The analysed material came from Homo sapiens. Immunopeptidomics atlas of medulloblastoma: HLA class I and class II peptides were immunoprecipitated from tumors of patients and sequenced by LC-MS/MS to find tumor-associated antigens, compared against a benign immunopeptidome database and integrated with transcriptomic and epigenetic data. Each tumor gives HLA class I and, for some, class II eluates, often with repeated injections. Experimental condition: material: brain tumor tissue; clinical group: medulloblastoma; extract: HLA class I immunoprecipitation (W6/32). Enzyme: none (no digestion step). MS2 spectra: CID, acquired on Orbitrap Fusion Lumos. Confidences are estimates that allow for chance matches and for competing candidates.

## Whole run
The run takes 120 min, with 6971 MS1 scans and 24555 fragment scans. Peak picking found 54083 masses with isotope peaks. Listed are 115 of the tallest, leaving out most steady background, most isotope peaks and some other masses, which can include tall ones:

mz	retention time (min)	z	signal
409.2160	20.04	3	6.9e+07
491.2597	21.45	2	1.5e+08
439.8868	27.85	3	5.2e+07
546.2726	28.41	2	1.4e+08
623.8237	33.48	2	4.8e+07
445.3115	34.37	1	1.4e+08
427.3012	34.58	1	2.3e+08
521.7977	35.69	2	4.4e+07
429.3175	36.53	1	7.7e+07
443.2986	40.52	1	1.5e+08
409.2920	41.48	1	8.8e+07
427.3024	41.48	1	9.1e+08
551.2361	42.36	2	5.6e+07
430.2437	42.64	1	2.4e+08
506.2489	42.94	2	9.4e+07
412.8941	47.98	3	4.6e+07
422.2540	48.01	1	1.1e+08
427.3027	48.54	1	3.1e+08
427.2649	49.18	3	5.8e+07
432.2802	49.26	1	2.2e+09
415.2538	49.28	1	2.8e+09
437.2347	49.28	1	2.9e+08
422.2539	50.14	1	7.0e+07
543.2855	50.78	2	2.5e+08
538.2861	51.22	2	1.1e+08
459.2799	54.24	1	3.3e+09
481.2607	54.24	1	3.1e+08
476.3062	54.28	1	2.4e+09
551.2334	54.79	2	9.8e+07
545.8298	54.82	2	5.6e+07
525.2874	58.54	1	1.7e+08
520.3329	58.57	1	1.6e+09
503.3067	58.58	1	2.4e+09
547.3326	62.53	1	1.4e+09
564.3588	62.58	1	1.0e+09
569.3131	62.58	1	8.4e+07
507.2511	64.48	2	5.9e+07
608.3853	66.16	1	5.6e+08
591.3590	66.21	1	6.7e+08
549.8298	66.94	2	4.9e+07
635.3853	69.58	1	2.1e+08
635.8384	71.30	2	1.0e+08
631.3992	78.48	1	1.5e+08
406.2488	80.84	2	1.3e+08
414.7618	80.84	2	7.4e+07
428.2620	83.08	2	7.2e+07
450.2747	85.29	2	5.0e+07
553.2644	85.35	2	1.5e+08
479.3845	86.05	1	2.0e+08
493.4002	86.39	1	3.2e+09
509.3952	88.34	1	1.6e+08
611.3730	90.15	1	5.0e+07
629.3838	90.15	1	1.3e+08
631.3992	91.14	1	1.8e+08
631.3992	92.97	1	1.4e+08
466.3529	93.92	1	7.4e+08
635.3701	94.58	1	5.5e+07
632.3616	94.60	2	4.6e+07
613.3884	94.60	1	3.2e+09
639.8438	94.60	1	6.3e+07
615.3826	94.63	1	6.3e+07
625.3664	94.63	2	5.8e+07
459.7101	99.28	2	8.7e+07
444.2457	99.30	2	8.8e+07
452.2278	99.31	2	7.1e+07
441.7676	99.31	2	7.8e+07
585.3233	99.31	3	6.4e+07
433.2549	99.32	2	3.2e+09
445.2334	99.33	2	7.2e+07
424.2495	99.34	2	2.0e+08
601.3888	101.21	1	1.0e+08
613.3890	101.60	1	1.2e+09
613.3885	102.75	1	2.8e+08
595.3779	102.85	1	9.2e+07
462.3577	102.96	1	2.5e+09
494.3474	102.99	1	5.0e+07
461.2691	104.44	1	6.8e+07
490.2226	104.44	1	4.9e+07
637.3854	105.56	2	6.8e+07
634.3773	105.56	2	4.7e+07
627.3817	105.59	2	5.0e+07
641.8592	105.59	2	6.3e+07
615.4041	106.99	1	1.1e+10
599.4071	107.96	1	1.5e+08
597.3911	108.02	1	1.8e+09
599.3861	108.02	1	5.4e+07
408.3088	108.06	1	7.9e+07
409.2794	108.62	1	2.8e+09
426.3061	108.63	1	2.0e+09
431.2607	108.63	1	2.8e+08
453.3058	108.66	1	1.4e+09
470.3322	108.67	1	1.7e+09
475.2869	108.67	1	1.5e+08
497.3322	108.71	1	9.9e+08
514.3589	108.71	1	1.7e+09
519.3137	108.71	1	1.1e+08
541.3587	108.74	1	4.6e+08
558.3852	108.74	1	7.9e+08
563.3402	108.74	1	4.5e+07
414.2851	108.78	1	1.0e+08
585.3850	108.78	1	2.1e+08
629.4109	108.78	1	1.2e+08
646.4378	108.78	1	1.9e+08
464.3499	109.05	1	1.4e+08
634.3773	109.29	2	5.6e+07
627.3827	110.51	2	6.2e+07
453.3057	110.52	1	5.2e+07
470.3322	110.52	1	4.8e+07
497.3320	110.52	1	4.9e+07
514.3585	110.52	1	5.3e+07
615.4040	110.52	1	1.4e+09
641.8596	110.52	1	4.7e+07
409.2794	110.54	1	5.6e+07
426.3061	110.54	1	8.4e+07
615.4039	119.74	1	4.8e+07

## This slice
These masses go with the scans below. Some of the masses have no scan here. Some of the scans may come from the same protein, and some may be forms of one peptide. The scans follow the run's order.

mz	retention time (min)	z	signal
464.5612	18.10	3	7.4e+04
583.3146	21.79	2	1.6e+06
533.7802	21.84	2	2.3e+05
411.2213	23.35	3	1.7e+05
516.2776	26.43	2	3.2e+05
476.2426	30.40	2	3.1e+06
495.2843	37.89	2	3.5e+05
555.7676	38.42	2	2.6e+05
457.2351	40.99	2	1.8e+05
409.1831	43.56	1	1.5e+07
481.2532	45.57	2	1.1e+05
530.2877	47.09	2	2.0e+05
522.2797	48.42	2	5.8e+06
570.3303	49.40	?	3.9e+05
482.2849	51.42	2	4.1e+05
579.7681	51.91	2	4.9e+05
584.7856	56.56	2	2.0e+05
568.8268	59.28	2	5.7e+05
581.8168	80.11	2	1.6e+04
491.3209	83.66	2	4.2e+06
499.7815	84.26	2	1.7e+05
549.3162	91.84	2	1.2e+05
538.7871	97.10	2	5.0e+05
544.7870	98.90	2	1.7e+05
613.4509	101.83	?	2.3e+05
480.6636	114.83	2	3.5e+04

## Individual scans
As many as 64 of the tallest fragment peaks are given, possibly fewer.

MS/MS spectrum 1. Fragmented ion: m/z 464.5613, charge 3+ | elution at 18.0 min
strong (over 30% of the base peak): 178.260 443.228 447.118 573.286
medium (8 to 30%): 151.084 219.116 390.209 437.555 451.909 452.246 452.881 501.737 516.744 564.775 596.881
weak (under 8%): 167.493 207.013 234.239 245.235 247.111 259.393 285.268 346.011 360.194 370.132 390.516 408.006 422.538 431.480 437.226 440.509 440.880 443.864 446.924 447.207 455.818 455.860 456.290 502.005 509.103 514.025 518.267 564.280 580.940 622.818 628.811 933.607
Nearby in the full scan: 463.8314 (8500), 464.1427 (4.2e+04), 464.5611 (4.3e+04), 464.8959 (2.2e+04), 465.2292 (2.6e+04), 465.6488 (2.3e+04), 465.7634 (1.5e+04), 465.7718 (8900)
Best match: M[Oxidation]VIREDNQTNR (prob. 0.99)
Assignments:
443.228,p-CH4SO 3+
573.286,y9 2+
390.209,y3
516.744,y8 2+
564.775,y9-NH3 2+
219.116,a2
501.737,b8 2+
564.280,y9-H2O 2+
622.818,y10 2+
360.194,b3
518.267,y4
247.111,b2

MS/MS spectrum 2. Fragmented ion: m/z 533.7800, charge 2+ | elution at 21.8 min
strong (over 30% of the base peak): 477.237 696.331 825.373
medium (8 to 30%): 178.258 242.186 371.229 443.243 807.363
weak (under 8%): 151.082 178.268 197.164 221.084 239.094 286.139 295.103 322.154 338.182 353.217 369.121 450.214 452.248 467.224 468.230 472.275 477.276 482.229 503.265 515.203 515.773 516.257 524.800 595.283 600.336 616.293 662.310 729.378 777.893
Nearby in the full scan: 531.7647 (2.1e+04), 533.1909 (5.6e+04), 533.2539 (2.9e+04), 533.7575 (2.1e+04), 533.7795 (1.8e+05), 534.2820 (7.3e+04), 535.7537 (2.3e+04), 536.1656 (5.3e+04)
Best match: IKETQERY (prob. 0.99)
Assignments:
825.373,y6
477.237,y7 2+
696.331,y5
807.363,y6-H2O
242.186,b2
443.243,b7 2+
371.229,b3
595.283,y4
338.182,y2
468.230,y7-H2O 2+
467.224,y3
353.217,b3-H2O
729.378,b6
600.336,b5
472.275,b4

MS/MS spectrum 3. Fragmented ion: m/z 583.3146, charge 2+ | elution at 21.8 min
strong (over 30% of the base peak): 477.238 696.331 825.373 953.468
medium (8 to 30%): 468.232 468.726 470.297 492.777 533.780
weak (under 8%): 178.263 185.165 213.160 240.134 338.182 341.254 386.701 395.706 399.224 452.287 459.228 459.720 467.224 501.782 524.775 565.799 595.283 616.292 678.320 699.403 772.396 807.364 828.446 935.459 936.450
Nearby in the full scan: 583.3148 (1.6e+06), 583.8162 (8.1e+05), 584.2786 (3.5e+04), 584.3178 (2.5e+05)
Relative to scan 2, the neutral mass is about 99.07 Da heavier. The peaks in common include scan 2's y2, y3, y4, y5, y6 and y7 2+. Shifted by that mass, divided by the ion's charge: that scan's b2 to 341.254 (b3 here), b3 to 470.297 (b4 here), b5 to 699.403 (b6 here), b6 to 828.446 (b7 here), b7 2+ to 492.777 (b8 2+ here).
Best match: VIKETQERY (prob. 0.99)
Assignments:
477.238,y7 2+
825.373,y6
953.468,y7
696.331,y5
533.780,y8 2+
470.297,b4
492.777,b8 2+
468.726,y7-NH3 2+
468.232,y7-H2O 2+
595.283,y4
807.364,y6-H2O
338.182,y2
185.165,a2
467.224,y3
452.287,b4-H2O
936.450,y7-NH3
935.459,y7-H2O
828.446,b7
213.160,b2
341.254,b3
699.403,b6
524.775,y8-H2O 2+
678.320,y5-H2O

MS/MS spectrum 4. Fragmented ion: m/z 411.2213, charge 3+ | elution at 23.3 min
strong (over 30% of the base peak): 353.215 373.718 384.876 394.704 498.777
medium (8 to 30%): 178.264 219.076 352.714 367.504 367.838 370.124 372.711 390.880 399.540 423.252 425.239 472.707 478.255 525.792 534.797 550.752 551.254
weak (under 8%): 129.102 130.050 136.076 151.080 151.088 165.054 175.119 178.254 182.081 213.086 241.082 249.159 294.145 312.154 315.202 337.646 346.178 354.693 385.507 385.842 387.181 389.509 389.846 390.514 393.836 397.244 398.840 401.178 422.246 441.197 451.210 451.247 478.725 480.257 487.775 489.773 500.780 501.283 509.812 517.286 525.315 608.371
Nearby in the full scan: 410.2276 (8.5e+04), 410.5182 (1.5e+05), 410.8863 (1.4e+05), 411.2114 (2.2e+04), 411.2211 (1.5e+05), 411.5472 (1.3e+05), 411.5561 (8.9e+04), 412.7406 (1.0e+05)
Best match: YIRMTKEKY (prob. 0.90)
Assignments:
534.797,y8 2+
525.792,b8 2+
478.255,y7 2+
136.076,imm. Y
249.159,a2
182.081,y1
517.286,b8-NH3 2+

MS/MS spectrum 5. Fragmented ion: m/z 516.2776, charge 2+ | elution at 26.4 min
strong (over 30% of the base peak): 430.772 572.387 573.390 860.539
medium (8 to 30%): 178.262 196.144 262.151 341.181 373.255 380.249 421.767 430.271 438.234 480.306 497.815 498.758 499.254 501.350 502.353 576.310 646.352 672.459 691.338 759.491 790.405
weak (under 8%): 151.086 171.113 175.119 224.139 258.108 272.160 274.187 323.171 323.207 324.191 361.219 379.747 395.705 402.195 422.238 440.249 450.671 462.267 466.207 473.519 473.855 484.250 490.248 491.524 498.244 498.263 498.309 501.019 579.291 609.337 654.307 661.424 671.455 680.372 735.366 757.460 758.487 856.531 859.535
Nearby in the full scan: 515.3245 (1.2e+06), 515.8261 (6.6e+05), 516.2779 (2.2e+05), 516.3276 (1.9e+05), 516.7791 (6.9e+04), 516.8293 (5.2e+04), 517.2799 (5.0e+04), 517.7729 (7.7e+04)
Best match: QIVDNTVSR (prob. 0.99)
Assignments:
790.405,y7
576.310,y5
691.338,y6
438.234,b4-H2O
262.151,y2
395.705,y7 2+
462.267,y4
224.139,b2-H2O
175.119,y1
361.219,y3
324.191,b3-NH3
654.307,b6-NH3
323.207,b3-H2O
Further peaks fit a co-eluting peptide: AVTSVAKVVR, 2+, precursor 515.32. Ions: b2 171.113, b3 272.160, y2 274.187, y3 373.255, y4 501.350, y5 572.387, y6 671.455, y7 758.487, y8 859.535

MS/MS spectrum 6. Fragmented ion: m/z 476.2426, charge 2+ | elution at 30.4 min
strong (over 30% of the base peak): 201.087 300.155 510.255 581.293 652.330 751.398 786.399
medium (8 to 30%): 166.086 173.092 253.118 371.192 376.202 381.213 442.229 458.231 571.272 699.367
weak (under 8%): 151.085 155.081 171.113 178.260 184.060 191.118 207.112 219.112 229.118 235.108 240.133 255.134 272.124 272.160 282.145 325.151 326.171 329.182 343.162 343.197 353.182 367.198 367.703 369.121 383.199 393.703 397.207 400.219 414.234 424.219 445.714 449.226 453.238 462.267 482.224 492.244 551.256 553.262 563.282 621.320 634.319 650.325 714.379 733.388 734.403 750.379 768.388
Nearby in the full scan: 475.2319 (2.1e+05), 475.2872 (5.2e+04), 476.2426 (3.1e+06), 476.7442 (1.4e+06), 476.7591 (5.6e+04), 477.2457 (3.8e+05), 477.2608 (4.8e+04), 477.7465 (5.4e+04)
Best match: AEVAAEKSF (prob. 0.99)
Assignments:
652.330,y6
751.398,y7
581.293,y5
201.087,b2
300.155,b3
786.399,b8
510.255,y4
371.192,b4
376.202,y7 2+
699.367,b7
173.092,a2
571.272,b6
442.229,b5
253.118,y2
381.213,y3
166.086,y1
343.197,a4
634.319,y6-H2O
733.388,y7-H2O
414.234,a5
424.219,b5-H2O
353.182,b4-H2O
272.124,AAE internal
768.388,b8-H2O
563.282,y5-H2O
400.219,AAEK internal
393.703,b8 2+
553.262,b6-H2O
282.145,b3-H2O
492.244,y4-H2O
272.160,a3
235.108,y2-H2O
171.113,VA internal
367.198,y7-H2O 2+
229.118,EV internal
329.182,AEK internal

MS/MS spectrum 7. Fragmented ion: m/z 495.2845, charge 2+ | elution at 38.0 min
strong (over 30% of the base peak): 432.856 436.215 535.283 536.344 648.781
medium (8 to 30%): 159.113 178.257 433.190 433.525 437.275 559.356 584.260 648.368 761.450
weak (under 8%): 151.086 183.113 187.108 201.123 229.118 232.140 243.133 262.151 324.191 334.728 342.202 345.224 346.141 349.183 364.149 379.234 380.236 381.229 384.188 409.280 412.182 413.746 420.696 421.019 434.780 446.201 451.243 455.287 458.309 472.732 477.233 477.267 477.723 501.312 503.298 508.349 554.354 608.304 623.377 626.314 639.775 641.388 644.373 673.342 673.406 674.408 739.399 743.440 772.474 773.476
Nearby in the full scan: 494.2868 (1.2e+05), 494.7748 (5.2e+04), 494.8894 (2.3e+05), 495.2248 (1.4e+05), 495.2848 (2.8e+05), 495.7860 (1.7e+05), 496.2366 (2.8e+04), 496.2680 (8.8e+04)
Best match: EVLLVSSSR (prob. 0.99)
Assignments:
436.215,y4
535.283,y5
536.344,b5-H2O
437.275,b4-H2O
761.450,y7
159.113,VS-CO internal
648.368,y6
554.354,b5
455.287,b4
187.108,VS internal
349.183,y3
324.191,b3-H2O
229.118,b2
342.202,b3
201.123,a2
262.151,y2
381.229,y7 2+
743.440,y7-H2O
623.377,b6-H2O
641.388,b6

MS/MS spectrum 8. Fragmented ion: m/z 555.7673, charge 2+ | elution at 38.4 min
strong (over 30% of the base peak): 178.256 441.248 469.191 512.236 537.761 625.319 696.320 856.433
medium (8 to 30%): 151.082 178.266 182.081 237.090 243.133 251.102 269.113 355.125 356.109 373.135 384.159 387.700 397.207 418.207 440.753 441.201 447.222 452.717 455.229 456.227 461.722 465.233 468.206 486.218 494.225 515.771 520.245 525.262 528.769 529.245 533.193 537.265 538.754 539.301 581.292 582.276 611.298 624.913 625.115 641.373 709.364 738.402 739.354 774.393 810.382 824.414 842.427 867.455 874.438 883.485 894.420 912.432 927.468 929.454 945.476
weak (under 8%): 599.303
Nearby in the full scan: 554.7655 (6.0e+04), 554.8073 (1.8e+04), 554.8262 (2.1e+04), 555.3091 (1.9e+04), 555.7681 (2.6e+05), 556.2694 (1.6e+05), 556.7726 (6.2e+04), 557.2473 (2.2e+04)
Best match: QDEIIDKSY (prob. 0.99)
Assignments:
625.319,y5
512.236,y4
469.191,b4-NH3
696.320,b6-H2O
824.414,b7-H2O
397.207,y3
582.276,b5-NH3
456.227,b8-H2O 2+
738.402,y6
912.432,b8-NH3
269.113,y2
581.292,b5-H2O
182.081,y1
468.206,b4-H2O
929.454,b8
486.218,b4
465.233,b8 2+
355.125,b3-H2O
356.109,b3-NH3
373.135,b3
243.133,EI internal
494.225,y4-H2O
842.427,b7
251.102,y2-H2O
599.303,b5

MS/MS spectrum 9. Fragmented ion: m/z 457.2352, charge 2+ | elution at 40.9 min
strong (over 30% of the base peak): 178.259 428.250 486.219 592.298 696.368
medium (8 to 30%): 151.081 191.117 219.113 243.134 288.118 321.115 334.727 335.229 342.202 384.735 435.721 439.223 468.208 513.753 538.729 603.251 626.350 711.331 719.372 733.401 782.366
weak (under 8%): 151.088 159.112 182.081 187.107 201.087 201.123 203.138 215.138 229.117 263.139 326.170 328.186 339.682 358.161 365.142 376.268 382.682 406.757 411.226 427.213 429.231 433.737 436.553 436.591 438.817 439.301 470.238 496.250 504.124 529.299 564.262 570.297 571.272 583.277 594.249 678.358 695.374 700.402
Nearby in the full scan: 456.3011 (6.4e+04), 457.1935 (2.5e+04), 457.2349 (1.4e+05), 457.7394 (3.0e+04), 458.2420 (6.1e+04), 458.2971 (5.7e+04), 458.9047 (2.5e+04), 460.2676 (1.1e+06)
Best match: AESPTPQAL (prob. 0.99)
Assignments:
428.250,y4
486.219,b5
468.208,b5-H2O
626.350,y6
288.118,b3
782.366,b8
711.331,b7
201.087,b2
411.226,y4-NH3
695.374,y7-H2O
203.138,y2
529.299,y5
583.277,b6

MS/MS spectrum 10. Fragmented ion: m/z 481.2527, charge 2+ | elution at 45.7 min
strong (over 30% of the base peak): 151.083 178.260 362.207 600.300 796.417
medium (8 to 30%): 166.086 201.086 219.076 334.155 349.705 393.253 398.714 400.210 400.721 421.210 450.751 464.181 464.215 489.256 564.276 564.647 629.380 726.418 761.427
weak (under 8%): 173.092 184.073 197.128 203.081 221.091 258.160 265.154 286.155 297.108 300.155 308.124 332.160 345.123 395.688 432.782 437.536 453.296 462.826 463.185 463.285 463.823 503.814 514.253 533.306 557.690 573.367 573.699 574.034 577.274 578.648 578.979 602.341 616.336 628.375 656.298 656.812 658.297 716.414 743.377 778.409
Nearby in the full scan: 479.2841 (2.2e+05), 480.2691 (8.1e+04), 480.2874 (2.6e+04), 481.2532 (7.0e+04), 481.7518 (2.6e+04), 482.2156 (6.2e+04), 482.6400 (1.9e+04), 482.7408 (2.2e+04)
Best match: AEKDGVPVF (prob. 0.85); another sequence or form (prob. 0.15)
Assignments:
362.207,y3
600.300,b6
796.417,b8
761.427,y7
166.086,y1
398.714,b8 2+
201.086,b2
778.409,b8-H2O
173.092,a2
265.154,y2

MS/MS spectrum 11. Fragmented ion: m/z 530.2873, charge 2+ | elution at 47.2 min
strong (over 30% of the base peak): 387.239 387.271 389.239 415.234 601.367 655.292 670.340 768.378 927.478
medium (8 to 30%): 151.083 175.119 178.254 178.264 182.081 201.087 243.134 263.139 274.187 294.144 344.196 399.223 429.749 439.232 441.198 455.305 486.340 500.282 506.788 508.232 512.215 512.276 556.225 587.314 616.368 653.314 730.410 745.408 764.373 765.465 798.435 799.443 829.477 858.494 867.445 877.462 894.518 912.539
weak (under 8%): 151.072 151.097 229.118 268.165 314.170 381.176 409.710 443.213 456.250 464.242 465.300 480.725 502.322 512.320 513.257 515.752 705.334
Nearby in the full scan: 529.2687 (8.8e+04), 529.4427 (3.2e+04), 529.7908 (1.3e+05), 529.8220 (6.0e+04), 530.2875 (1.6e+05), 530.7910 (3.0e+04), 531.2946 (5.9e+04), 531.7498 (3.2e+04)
Best match: ETVEDVIVR (prob. 0.99)
Assignments:
387.271,y3
655.292,b6-H2O
601.367,y5
768.378,b7-H2O
274.187,y2
730.410,y6
556.225,b5-H2O
867.445,b8-H2O
486.340,y4
175.119,y1
829.477,y7
441.198,b4-H2O
443.213,VEDV internal

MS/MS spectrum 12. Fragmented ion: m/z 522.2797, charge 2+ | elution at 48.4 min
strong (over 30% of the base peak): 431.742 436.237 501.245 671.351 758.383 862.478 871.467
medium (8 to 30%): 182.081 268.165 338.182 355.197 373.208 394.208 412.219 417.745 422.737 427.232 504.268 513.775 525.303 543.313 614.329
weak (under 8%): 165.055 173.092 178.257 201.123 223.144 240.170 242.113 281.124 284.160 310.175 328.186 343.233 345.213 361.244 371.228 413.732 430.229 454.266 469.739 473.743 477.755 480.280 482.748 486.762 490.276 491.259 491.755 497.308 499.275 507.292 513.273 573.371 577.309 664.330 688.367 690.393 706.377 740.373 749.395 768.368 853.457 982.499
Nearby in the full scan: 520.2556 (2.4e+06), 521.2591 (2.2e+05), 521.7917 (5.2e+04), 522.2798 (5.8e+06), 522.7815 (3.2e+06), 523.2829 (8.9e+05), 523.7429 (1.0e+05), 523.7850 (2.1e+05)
Best match: ATLSGIYRY (prob. 0.99)
Assignments:
501.245,y3
758.383,y6
671.351,y5
862.478,b8
436.237,y7 2+
871.467,y7
431.742,b8 2+
268.165,b3-H2O
614.329,y4
373.208,b4
543.313,b6
525.303,b6-H2O
422.737,b8-H2O 2+
338.182,y2
182.081,y1
427.232,y7-H2O 2+
355.197,b4-H2O
412.219,b5-H2O
430.229,b5
688.367,b7-H2O
706.377,b7
173.092,b2
740.373,y6-H2O
513.273,p-H2O 2+
201.123,LS internal
477.755,y8-H2O 2+
486.762,y8 2+
853.457,y7-H2O
345.213,a4
490.276,GIYR internal
371.228,LSGI internal

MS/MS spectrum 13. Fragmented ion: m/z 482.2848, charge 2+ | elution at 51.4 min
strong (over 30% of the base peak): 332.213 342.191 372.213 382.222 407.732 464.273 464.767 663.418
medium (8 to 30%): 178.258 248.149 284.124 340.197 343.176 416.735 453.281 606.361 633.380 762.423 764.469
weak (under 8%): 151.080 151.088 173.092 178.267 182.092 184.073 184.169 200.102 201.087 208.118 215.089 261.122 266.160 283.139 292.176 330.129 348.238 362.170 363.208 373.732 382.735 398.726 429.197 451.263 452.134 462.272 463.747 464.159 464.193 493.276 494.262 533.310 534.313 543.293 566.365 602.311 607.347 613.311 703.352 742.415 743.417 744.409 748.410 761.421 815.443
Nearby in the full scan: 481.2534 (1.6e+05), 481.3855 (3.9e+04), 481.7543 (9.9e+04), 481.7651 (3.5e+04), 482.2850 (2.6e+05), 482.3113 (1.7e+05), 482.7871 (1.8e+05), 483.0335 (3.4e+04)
Best match: QATPLLHAL (prob. 0.99)
Assignments:
332.213,y6 2+
407.732,b8-H2O 2+
663.418,y6
372.213,b7-H2O 2+
340.197,y3
606.361,b6-H2O
453.281,y4
764.469,y7
284.124,b3-NH3
416.735,b8 2+
494.262,b5-NH3
607.347,b6-NH3
815.443,b8-NH3
382.735,y7 2+
743.417,b7-H2O
283.139,b3-H2O
566.365,y5
744.409,b7-NH3
182.092,b2-H2O
173.092,AT internal
373.732,y7-H2O 2+
200.102,b2
493.276,b5-H2O

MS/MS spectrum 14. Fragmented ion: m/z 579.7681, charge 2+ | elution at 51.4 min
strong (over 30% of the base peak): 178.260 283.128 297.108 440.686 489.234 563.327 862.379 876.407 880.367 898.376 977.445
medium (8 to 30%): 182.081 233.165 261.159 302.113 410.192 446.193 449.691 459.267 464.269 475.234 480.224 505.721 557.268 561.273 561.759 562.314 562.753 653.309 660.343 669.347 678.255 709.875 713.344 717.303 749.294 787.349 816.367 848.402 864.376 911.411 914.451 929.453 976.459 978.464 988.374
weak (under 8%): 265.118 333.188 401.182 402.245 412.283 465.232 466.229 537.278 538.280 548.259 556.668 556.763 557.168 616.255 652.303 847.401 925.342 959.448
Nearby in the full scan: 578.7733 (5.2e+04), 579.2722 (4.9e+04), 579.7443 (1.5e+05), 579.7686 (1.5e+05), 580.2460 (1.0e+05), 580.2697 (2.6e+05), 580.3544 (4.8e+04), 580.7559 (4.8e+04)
Best match: FLPHM[Oxidation]AYTY (prob. 0.99)
Assignments:
876.407,b7
898.376,y7
283.128,y2
489.234,b8 2+
880.367,y7-H2O
440.686,y7-H2O 2+
233.165,a2
182.081,y1
480.224,b8-H2O 2+
449.691,y7 2+
261.159,b2
713.344,b6
446.193,y3
717.303,PHM[Oxidation]AYT internal
265.118,y2-H2O
959.448,b8-H2O
616.255,PHM[Oxidation]AY internal

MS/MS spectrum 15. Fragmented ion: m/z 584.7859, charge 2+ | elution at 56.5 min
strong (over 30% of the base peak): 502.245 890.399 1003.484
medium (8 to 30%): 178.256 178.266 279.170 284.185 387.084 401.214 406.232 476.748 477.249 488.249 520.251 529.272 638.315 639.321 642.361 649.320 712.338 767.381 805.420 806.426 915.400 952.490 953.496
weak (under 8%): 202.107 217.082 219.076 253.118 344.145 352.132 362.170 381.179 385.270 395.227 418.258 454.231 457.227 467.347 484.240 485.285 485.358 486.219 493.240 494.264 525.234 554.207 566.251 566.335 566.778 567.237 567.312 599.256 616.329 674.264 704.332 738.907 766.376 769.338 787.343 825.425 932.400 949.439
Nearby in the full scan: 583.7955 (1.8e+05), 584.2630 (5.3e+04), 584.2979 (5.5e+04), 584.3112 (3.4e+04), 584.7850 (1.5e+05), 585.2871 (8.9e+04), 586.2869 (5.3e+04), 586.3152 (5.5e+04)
Best match: SEFRPSGELF (prob. 0.99)
Assignments:
502.245,b9 2+
1003.484,b9
890.399,b8
520.251,b4
649.320,y6
953.496,y8 isotope
952.490,y8
279.170,y2
805.420,y7
476.748,y8 2+
493.240,b9-H2O 2+
217.082,b2
484.240,PSGEL internal
381.179,b7 2+
704.332,b6
Further peaks fit a co-eluting peptide: DVFYLQPER, 2+, precursor 583.80. Ions: b3 362.170, y3 401.214, b4 525.234, y4 529.272, b5 638.315, y5 642.361, b6 766.376

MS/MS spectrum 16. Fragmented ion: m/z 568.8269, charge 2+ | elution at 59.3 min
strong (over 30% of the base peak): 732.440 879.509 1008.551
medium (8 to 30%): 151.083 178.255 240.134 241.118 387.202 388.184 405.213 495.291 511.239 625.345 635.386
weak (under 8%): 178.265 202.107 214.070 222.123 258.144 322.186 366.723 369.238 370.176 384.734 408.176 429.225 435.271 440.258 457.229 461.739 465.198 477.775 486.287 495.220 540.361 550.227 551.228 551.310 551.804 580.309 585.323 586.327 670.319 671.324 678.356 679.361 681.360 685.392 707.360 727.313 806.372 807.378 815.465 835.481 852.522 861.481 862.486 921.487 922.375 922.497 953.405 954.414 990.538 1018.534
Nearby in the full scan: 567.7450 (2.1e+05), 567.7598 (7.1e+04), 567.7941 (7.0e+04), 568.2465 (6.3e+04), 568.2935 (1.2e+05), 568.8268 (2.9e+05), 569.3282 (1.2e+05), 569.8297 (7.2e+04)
Best match: KEFPSILRF (prob. 0.99)
Assignments:
732.440,y6
879.509,y7
1008.551,y8
405.213,b3
387.202,b3-H2O
240.134,b2-H2O
388.184,b3-NH3
241.118,b2-NH3
635.386,y5
486.287,b8 2+
440.258,y7 2+
435.271,y3
258.144,b2
477.775,b8-NH3 2+
366.723,y6 2+
990.538,y8-H2O
322.186,y2
862.486,y7-NH3
815.465,b7

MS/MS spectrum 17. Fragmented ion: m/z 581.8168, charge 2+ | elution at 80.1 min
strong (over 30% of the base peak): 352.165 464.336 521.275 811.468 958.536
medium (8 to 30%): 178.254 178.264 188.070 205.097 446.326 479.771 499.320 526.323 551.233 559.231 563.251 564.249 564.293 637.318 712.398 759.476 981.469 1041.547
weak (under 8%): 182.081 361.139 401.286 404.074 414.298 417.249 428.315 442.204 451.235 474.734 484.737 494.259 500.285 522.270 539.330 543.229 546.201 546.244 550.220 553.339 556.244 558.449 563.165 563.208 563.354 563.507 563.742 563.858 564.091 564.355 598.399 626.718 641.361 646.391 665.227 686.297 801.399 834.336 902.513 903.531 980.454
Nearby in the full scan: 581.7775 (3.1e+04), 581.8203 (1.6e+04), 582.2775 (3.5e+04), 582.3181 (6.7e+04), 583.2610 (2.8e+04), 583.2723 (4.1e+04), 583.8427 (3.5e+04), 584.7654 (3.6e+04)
Best match: RELELAVFW (prob. 0.98)
Assignments:
811.468,b7
352.165,y2
958.536,b8
205.097,y1
712.398,b6
479.771,b8 2+
522.270,y4
641.361,b5
451.235,y3

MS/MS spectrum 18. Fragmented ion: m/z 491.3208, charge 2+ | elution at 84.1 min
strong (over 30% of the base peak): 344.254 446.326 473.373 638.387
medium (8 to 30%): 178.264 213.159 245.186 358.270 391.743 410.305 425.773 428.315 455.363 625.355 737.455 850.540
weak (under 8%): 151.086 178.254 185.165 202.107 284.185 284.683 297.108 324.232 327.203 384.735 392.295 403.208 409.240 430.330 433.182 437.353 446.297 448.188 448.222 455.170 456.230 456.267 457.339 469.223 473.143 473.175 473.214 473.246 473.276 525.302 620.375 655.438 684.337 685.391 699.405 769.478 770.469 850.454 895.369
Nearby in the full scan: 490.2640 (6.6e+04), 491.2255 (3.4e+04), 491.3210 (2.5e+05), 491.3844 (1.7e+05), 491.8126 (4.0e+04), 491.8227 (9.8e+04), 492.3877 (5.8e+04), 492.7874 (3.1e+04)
Best match: IVNPTIVLL (prob. 0.99)
Assignments:
638.387,b6
344.254,y3
850.540,b8
737.455,b7
245.186,y2
213.159,b2
327.203,b3
185.165,a2
655.438,y6
525.302,b5
457.339,y4
620.375,b6-H2O
769.478,y7

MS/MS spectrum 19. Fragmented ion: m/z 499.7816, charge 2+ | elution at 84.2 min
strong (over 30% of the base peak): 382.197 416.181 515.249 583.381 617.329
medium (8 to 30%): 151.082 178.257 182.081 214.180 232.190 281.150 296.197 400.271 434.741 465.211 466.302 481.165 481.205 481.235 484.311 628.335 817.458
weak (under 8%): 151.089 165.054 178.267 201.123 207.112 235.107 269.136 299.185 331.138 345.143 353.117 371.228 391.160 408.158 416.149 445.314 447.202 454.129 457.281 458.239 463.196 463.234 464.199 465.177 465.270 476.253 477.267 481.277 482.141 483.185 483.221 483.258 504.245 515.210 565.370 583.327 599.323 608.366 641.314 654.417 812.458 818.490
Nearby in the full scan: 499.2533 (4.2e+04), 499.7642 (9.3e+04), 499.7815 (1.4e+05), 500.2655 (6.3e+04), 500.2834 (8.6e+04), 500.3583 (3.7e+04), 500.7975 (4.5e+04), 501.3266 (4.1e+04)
Best match: SVLALVAYY (prob. 0.98)
Assignments:
583.381,b6
416.181,y3
515.249,y4
484.311,b5
466.302,b5-H2O
182.081,y1
628.335,y5
345.143,y2
565.370,b6-H2O
235.107,AY internal
371.228,b4
654.417,b7
207.112,AY-CO internal
812.458,y7
Further peaks fit a co-eluting peptide: GFADIITVY, 2+, precursor 499.76. Ions: y2 281.150, y3 382.197, b4 391.160, b5 504.245, y5 608.366, b6 617.329

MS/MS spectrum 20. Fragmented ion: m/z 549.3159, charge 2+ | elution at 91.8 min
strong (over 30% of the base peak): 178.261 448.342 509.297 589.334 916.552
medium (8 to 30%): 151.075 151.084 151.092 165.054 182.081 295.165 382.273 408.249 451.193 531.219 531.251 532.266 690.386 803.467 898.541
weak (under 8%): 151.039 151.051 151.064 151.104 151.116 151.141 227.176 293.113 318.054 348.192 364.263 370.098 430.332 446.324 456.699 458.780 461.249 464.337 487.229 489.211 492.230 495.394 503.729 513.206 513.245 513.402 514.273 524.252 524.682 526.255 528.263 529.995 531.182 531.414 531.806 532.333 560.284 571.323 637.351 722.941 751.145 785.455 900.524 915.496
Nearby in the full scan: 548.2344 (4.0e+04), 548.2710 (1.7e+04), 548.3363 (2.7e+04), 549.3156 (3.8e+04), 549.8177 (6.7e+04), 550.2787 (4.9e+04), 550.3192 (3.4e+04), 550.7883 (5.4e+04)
Best match: VFTLQTLLY (prob. 0.95); LSQFLTLIY (prob. 0.05)
The evidence is split between these peptides.
Assignments, taking the likeliest candidate:
916.552,b8
509.297,y4
589.334,b5
182.081,y1
898.541,b8-H2O
295.165,y2
803.467,b7
690.386,b6
408.249,y3
637.351,y5
571.323,b5-H2O
785.455,b7-H2O
348.192,b3
227.176,LL internal

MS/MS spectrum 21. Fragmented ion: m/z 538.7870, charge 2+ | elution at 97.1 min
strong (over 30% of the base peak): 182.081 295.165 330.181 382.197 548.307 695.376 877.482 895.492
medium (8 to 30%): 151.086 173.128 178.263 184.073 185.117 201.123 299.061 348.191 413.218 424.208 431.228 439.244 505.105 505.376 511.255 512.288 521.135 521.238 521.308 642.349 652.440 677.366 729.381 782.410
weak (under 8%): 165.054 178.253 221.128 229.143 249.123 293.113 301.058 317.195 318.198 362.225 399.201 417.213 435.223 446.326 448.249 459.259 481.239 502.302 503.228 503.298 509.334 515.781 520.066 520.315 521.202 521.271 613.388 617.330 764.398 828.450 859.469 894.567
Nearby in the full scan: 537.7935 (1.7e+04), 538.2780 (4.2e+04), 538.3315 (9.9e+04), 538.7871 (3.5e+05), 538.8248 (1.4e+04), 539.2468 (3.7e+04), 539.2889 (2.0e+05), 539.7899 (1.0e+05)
Best match: TFVSIFSLY (prob. 0.99)
Assignments:
695.376,b6
382.197,y3
548.307,b5
895.492,b8
330.181,b3-H2O
295.165,y2
877.482,b8-H2O
182.081,y1
348.191,b3
677.366,b6-H2O
511.255,y4-H2O
201.123,SI internal
729.381,y6
782.410,b7
173.128,SI-CO internal
642.349,y5
435.223,b4
520.315,a5
417.213,b4-H2O
221.128,a2
249.123,b2
828.450,y7
764.398,b7-H2O

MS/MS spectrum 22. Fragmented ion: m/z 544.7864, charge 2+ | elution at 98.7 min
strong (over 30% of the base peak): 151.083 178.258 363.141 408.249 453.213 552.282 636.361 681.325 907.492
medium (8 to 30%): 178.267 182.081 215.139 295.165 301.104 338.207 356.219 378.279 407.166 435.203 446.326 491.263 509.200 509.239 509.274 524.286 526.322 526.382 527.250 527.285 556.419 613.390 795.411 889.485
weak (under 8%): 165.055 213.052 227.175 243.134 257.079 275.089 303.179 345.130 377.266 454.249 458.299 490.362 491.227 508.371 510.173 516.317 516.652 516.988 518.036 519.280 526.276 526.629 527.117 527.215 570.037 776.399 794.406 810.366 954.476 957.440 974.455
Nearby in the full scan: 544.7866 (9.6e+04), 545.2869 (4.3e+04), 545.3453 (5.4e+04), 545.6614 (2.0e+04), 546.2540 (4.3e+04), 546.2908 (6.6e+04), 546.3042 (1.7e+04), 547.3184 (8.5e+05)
Best match: SFAFVELLY (prob. 0.99)
Assignments:
907.492,b8
552.282,b5
681.325,b6
408.249,y3
636.361,y5
453.213,b4
182.081,y1
435.203,b4-H2O
295.165,y2
889.485,b8-H2O
356.219,ELL internal
338.207,ELL-H2O internal
524.286,a5
794.406,b7
776.399,b7-H2O
519.280,y4-H2O

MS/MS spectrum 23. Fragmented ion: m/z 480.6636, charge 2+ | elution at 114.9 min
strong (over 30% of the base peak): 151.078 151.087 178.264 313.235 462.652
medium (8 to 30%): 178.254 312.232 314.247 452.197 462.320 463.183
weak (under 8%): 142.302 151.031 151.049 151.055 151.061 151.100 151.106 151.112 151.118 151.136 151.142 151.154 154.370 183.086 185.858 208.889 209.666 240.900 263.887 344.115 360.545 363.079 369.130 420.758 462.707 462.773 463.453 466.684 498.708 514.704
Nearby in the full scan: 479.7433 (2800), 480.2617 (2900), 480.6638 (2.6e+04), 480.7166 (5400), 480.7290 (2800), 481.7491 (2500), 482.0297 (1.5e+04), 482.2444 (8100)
Best match: no reliable match

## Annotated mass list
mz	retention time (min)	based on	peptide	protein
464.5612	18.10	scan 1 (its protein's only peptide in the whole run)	M[Oxidation]VIREDNQTNR	GNAS (rests on one peptide)
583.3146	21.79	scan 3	VIKETQERY	BRD8
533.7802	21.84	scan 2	IKETQERY	BRD8
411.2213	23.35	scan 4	YIRMTKEKY	RBM22
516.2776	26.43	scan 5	QIVDNTVSR	ZEB2
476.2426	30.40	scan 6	AEVAAEKSF	RBM22
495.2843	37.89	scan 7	EVLLVSSSR	NUDT3 (or a close relative)
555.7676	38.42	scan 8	QDEIIDKSY	SNX3
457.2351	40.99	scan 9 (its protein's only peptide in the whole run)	AESPTPQAL	Mgu (rests on one peptide)
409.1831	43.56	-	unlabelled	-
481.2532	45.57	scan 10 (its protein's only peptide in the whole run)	AEKDGVPVF	ALDH1L1 (rests on one peptide)
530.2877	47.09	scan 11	ETVEDVIVR	BRD8
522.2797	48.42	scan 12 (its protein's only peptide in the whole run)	ATLSGIYRY	FOXS1 (rests on one peptide)
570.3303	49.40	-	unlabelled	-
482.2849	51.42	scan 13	QATPLLHAL	HUWE1
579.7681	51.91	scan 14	FLPHM[Oxidation]AYTY	ZEB2
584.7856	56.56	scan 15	SEFRPSGELF	PKN1
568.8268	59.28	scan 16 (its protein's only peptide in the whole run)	KEFPSILRF	MYD88 (rests on one peptide)
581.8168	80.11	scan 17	RELELAVFW	PKN1
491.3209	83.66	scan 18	IVNPTIVLL	SORBS1
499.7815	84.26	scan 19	SVLALVAYY	NCKIPSD
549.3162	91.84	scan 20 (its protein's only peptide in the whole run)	VFTLQTLLY	ZNF532 (rests on one peptide)
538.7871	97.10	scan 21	TFVSIFSLY	SLC38A2
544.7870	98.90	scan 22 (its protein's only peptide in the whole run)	SFAFVELLY	SLC30A7 (rests on one peptide)
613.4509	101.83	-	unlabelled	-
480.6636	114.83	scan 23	unlabelled	-

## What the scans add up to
- Scans 2, 3 and 11: 3 peptides of Bromodomain-containing protein 8 (BRD8, Q9H0E9). These scans cover residues 90-98 and 111-119 of its 1235 residues.
- Scans 4 and 6: 2 peptides of Pre-mRNA-splicing factor RBM22 (RBM22, Q9NW64). These scans cover residues 33-41 and 280-288 of its 420 residues.
- Scans 5 and 14: 2 peptides of Zinc finger E-box-binding homeobox 2 (ZEB2, O60315). These scans cover residues 465-473 and 931-939 of its 1214 residues.
- Scans 15 and 17: 2 peptides of Serine/threonine-protein kinase N1 (PKN1, Q16512). These scans cover residues 427-435 and 632-641 of its 942 residues.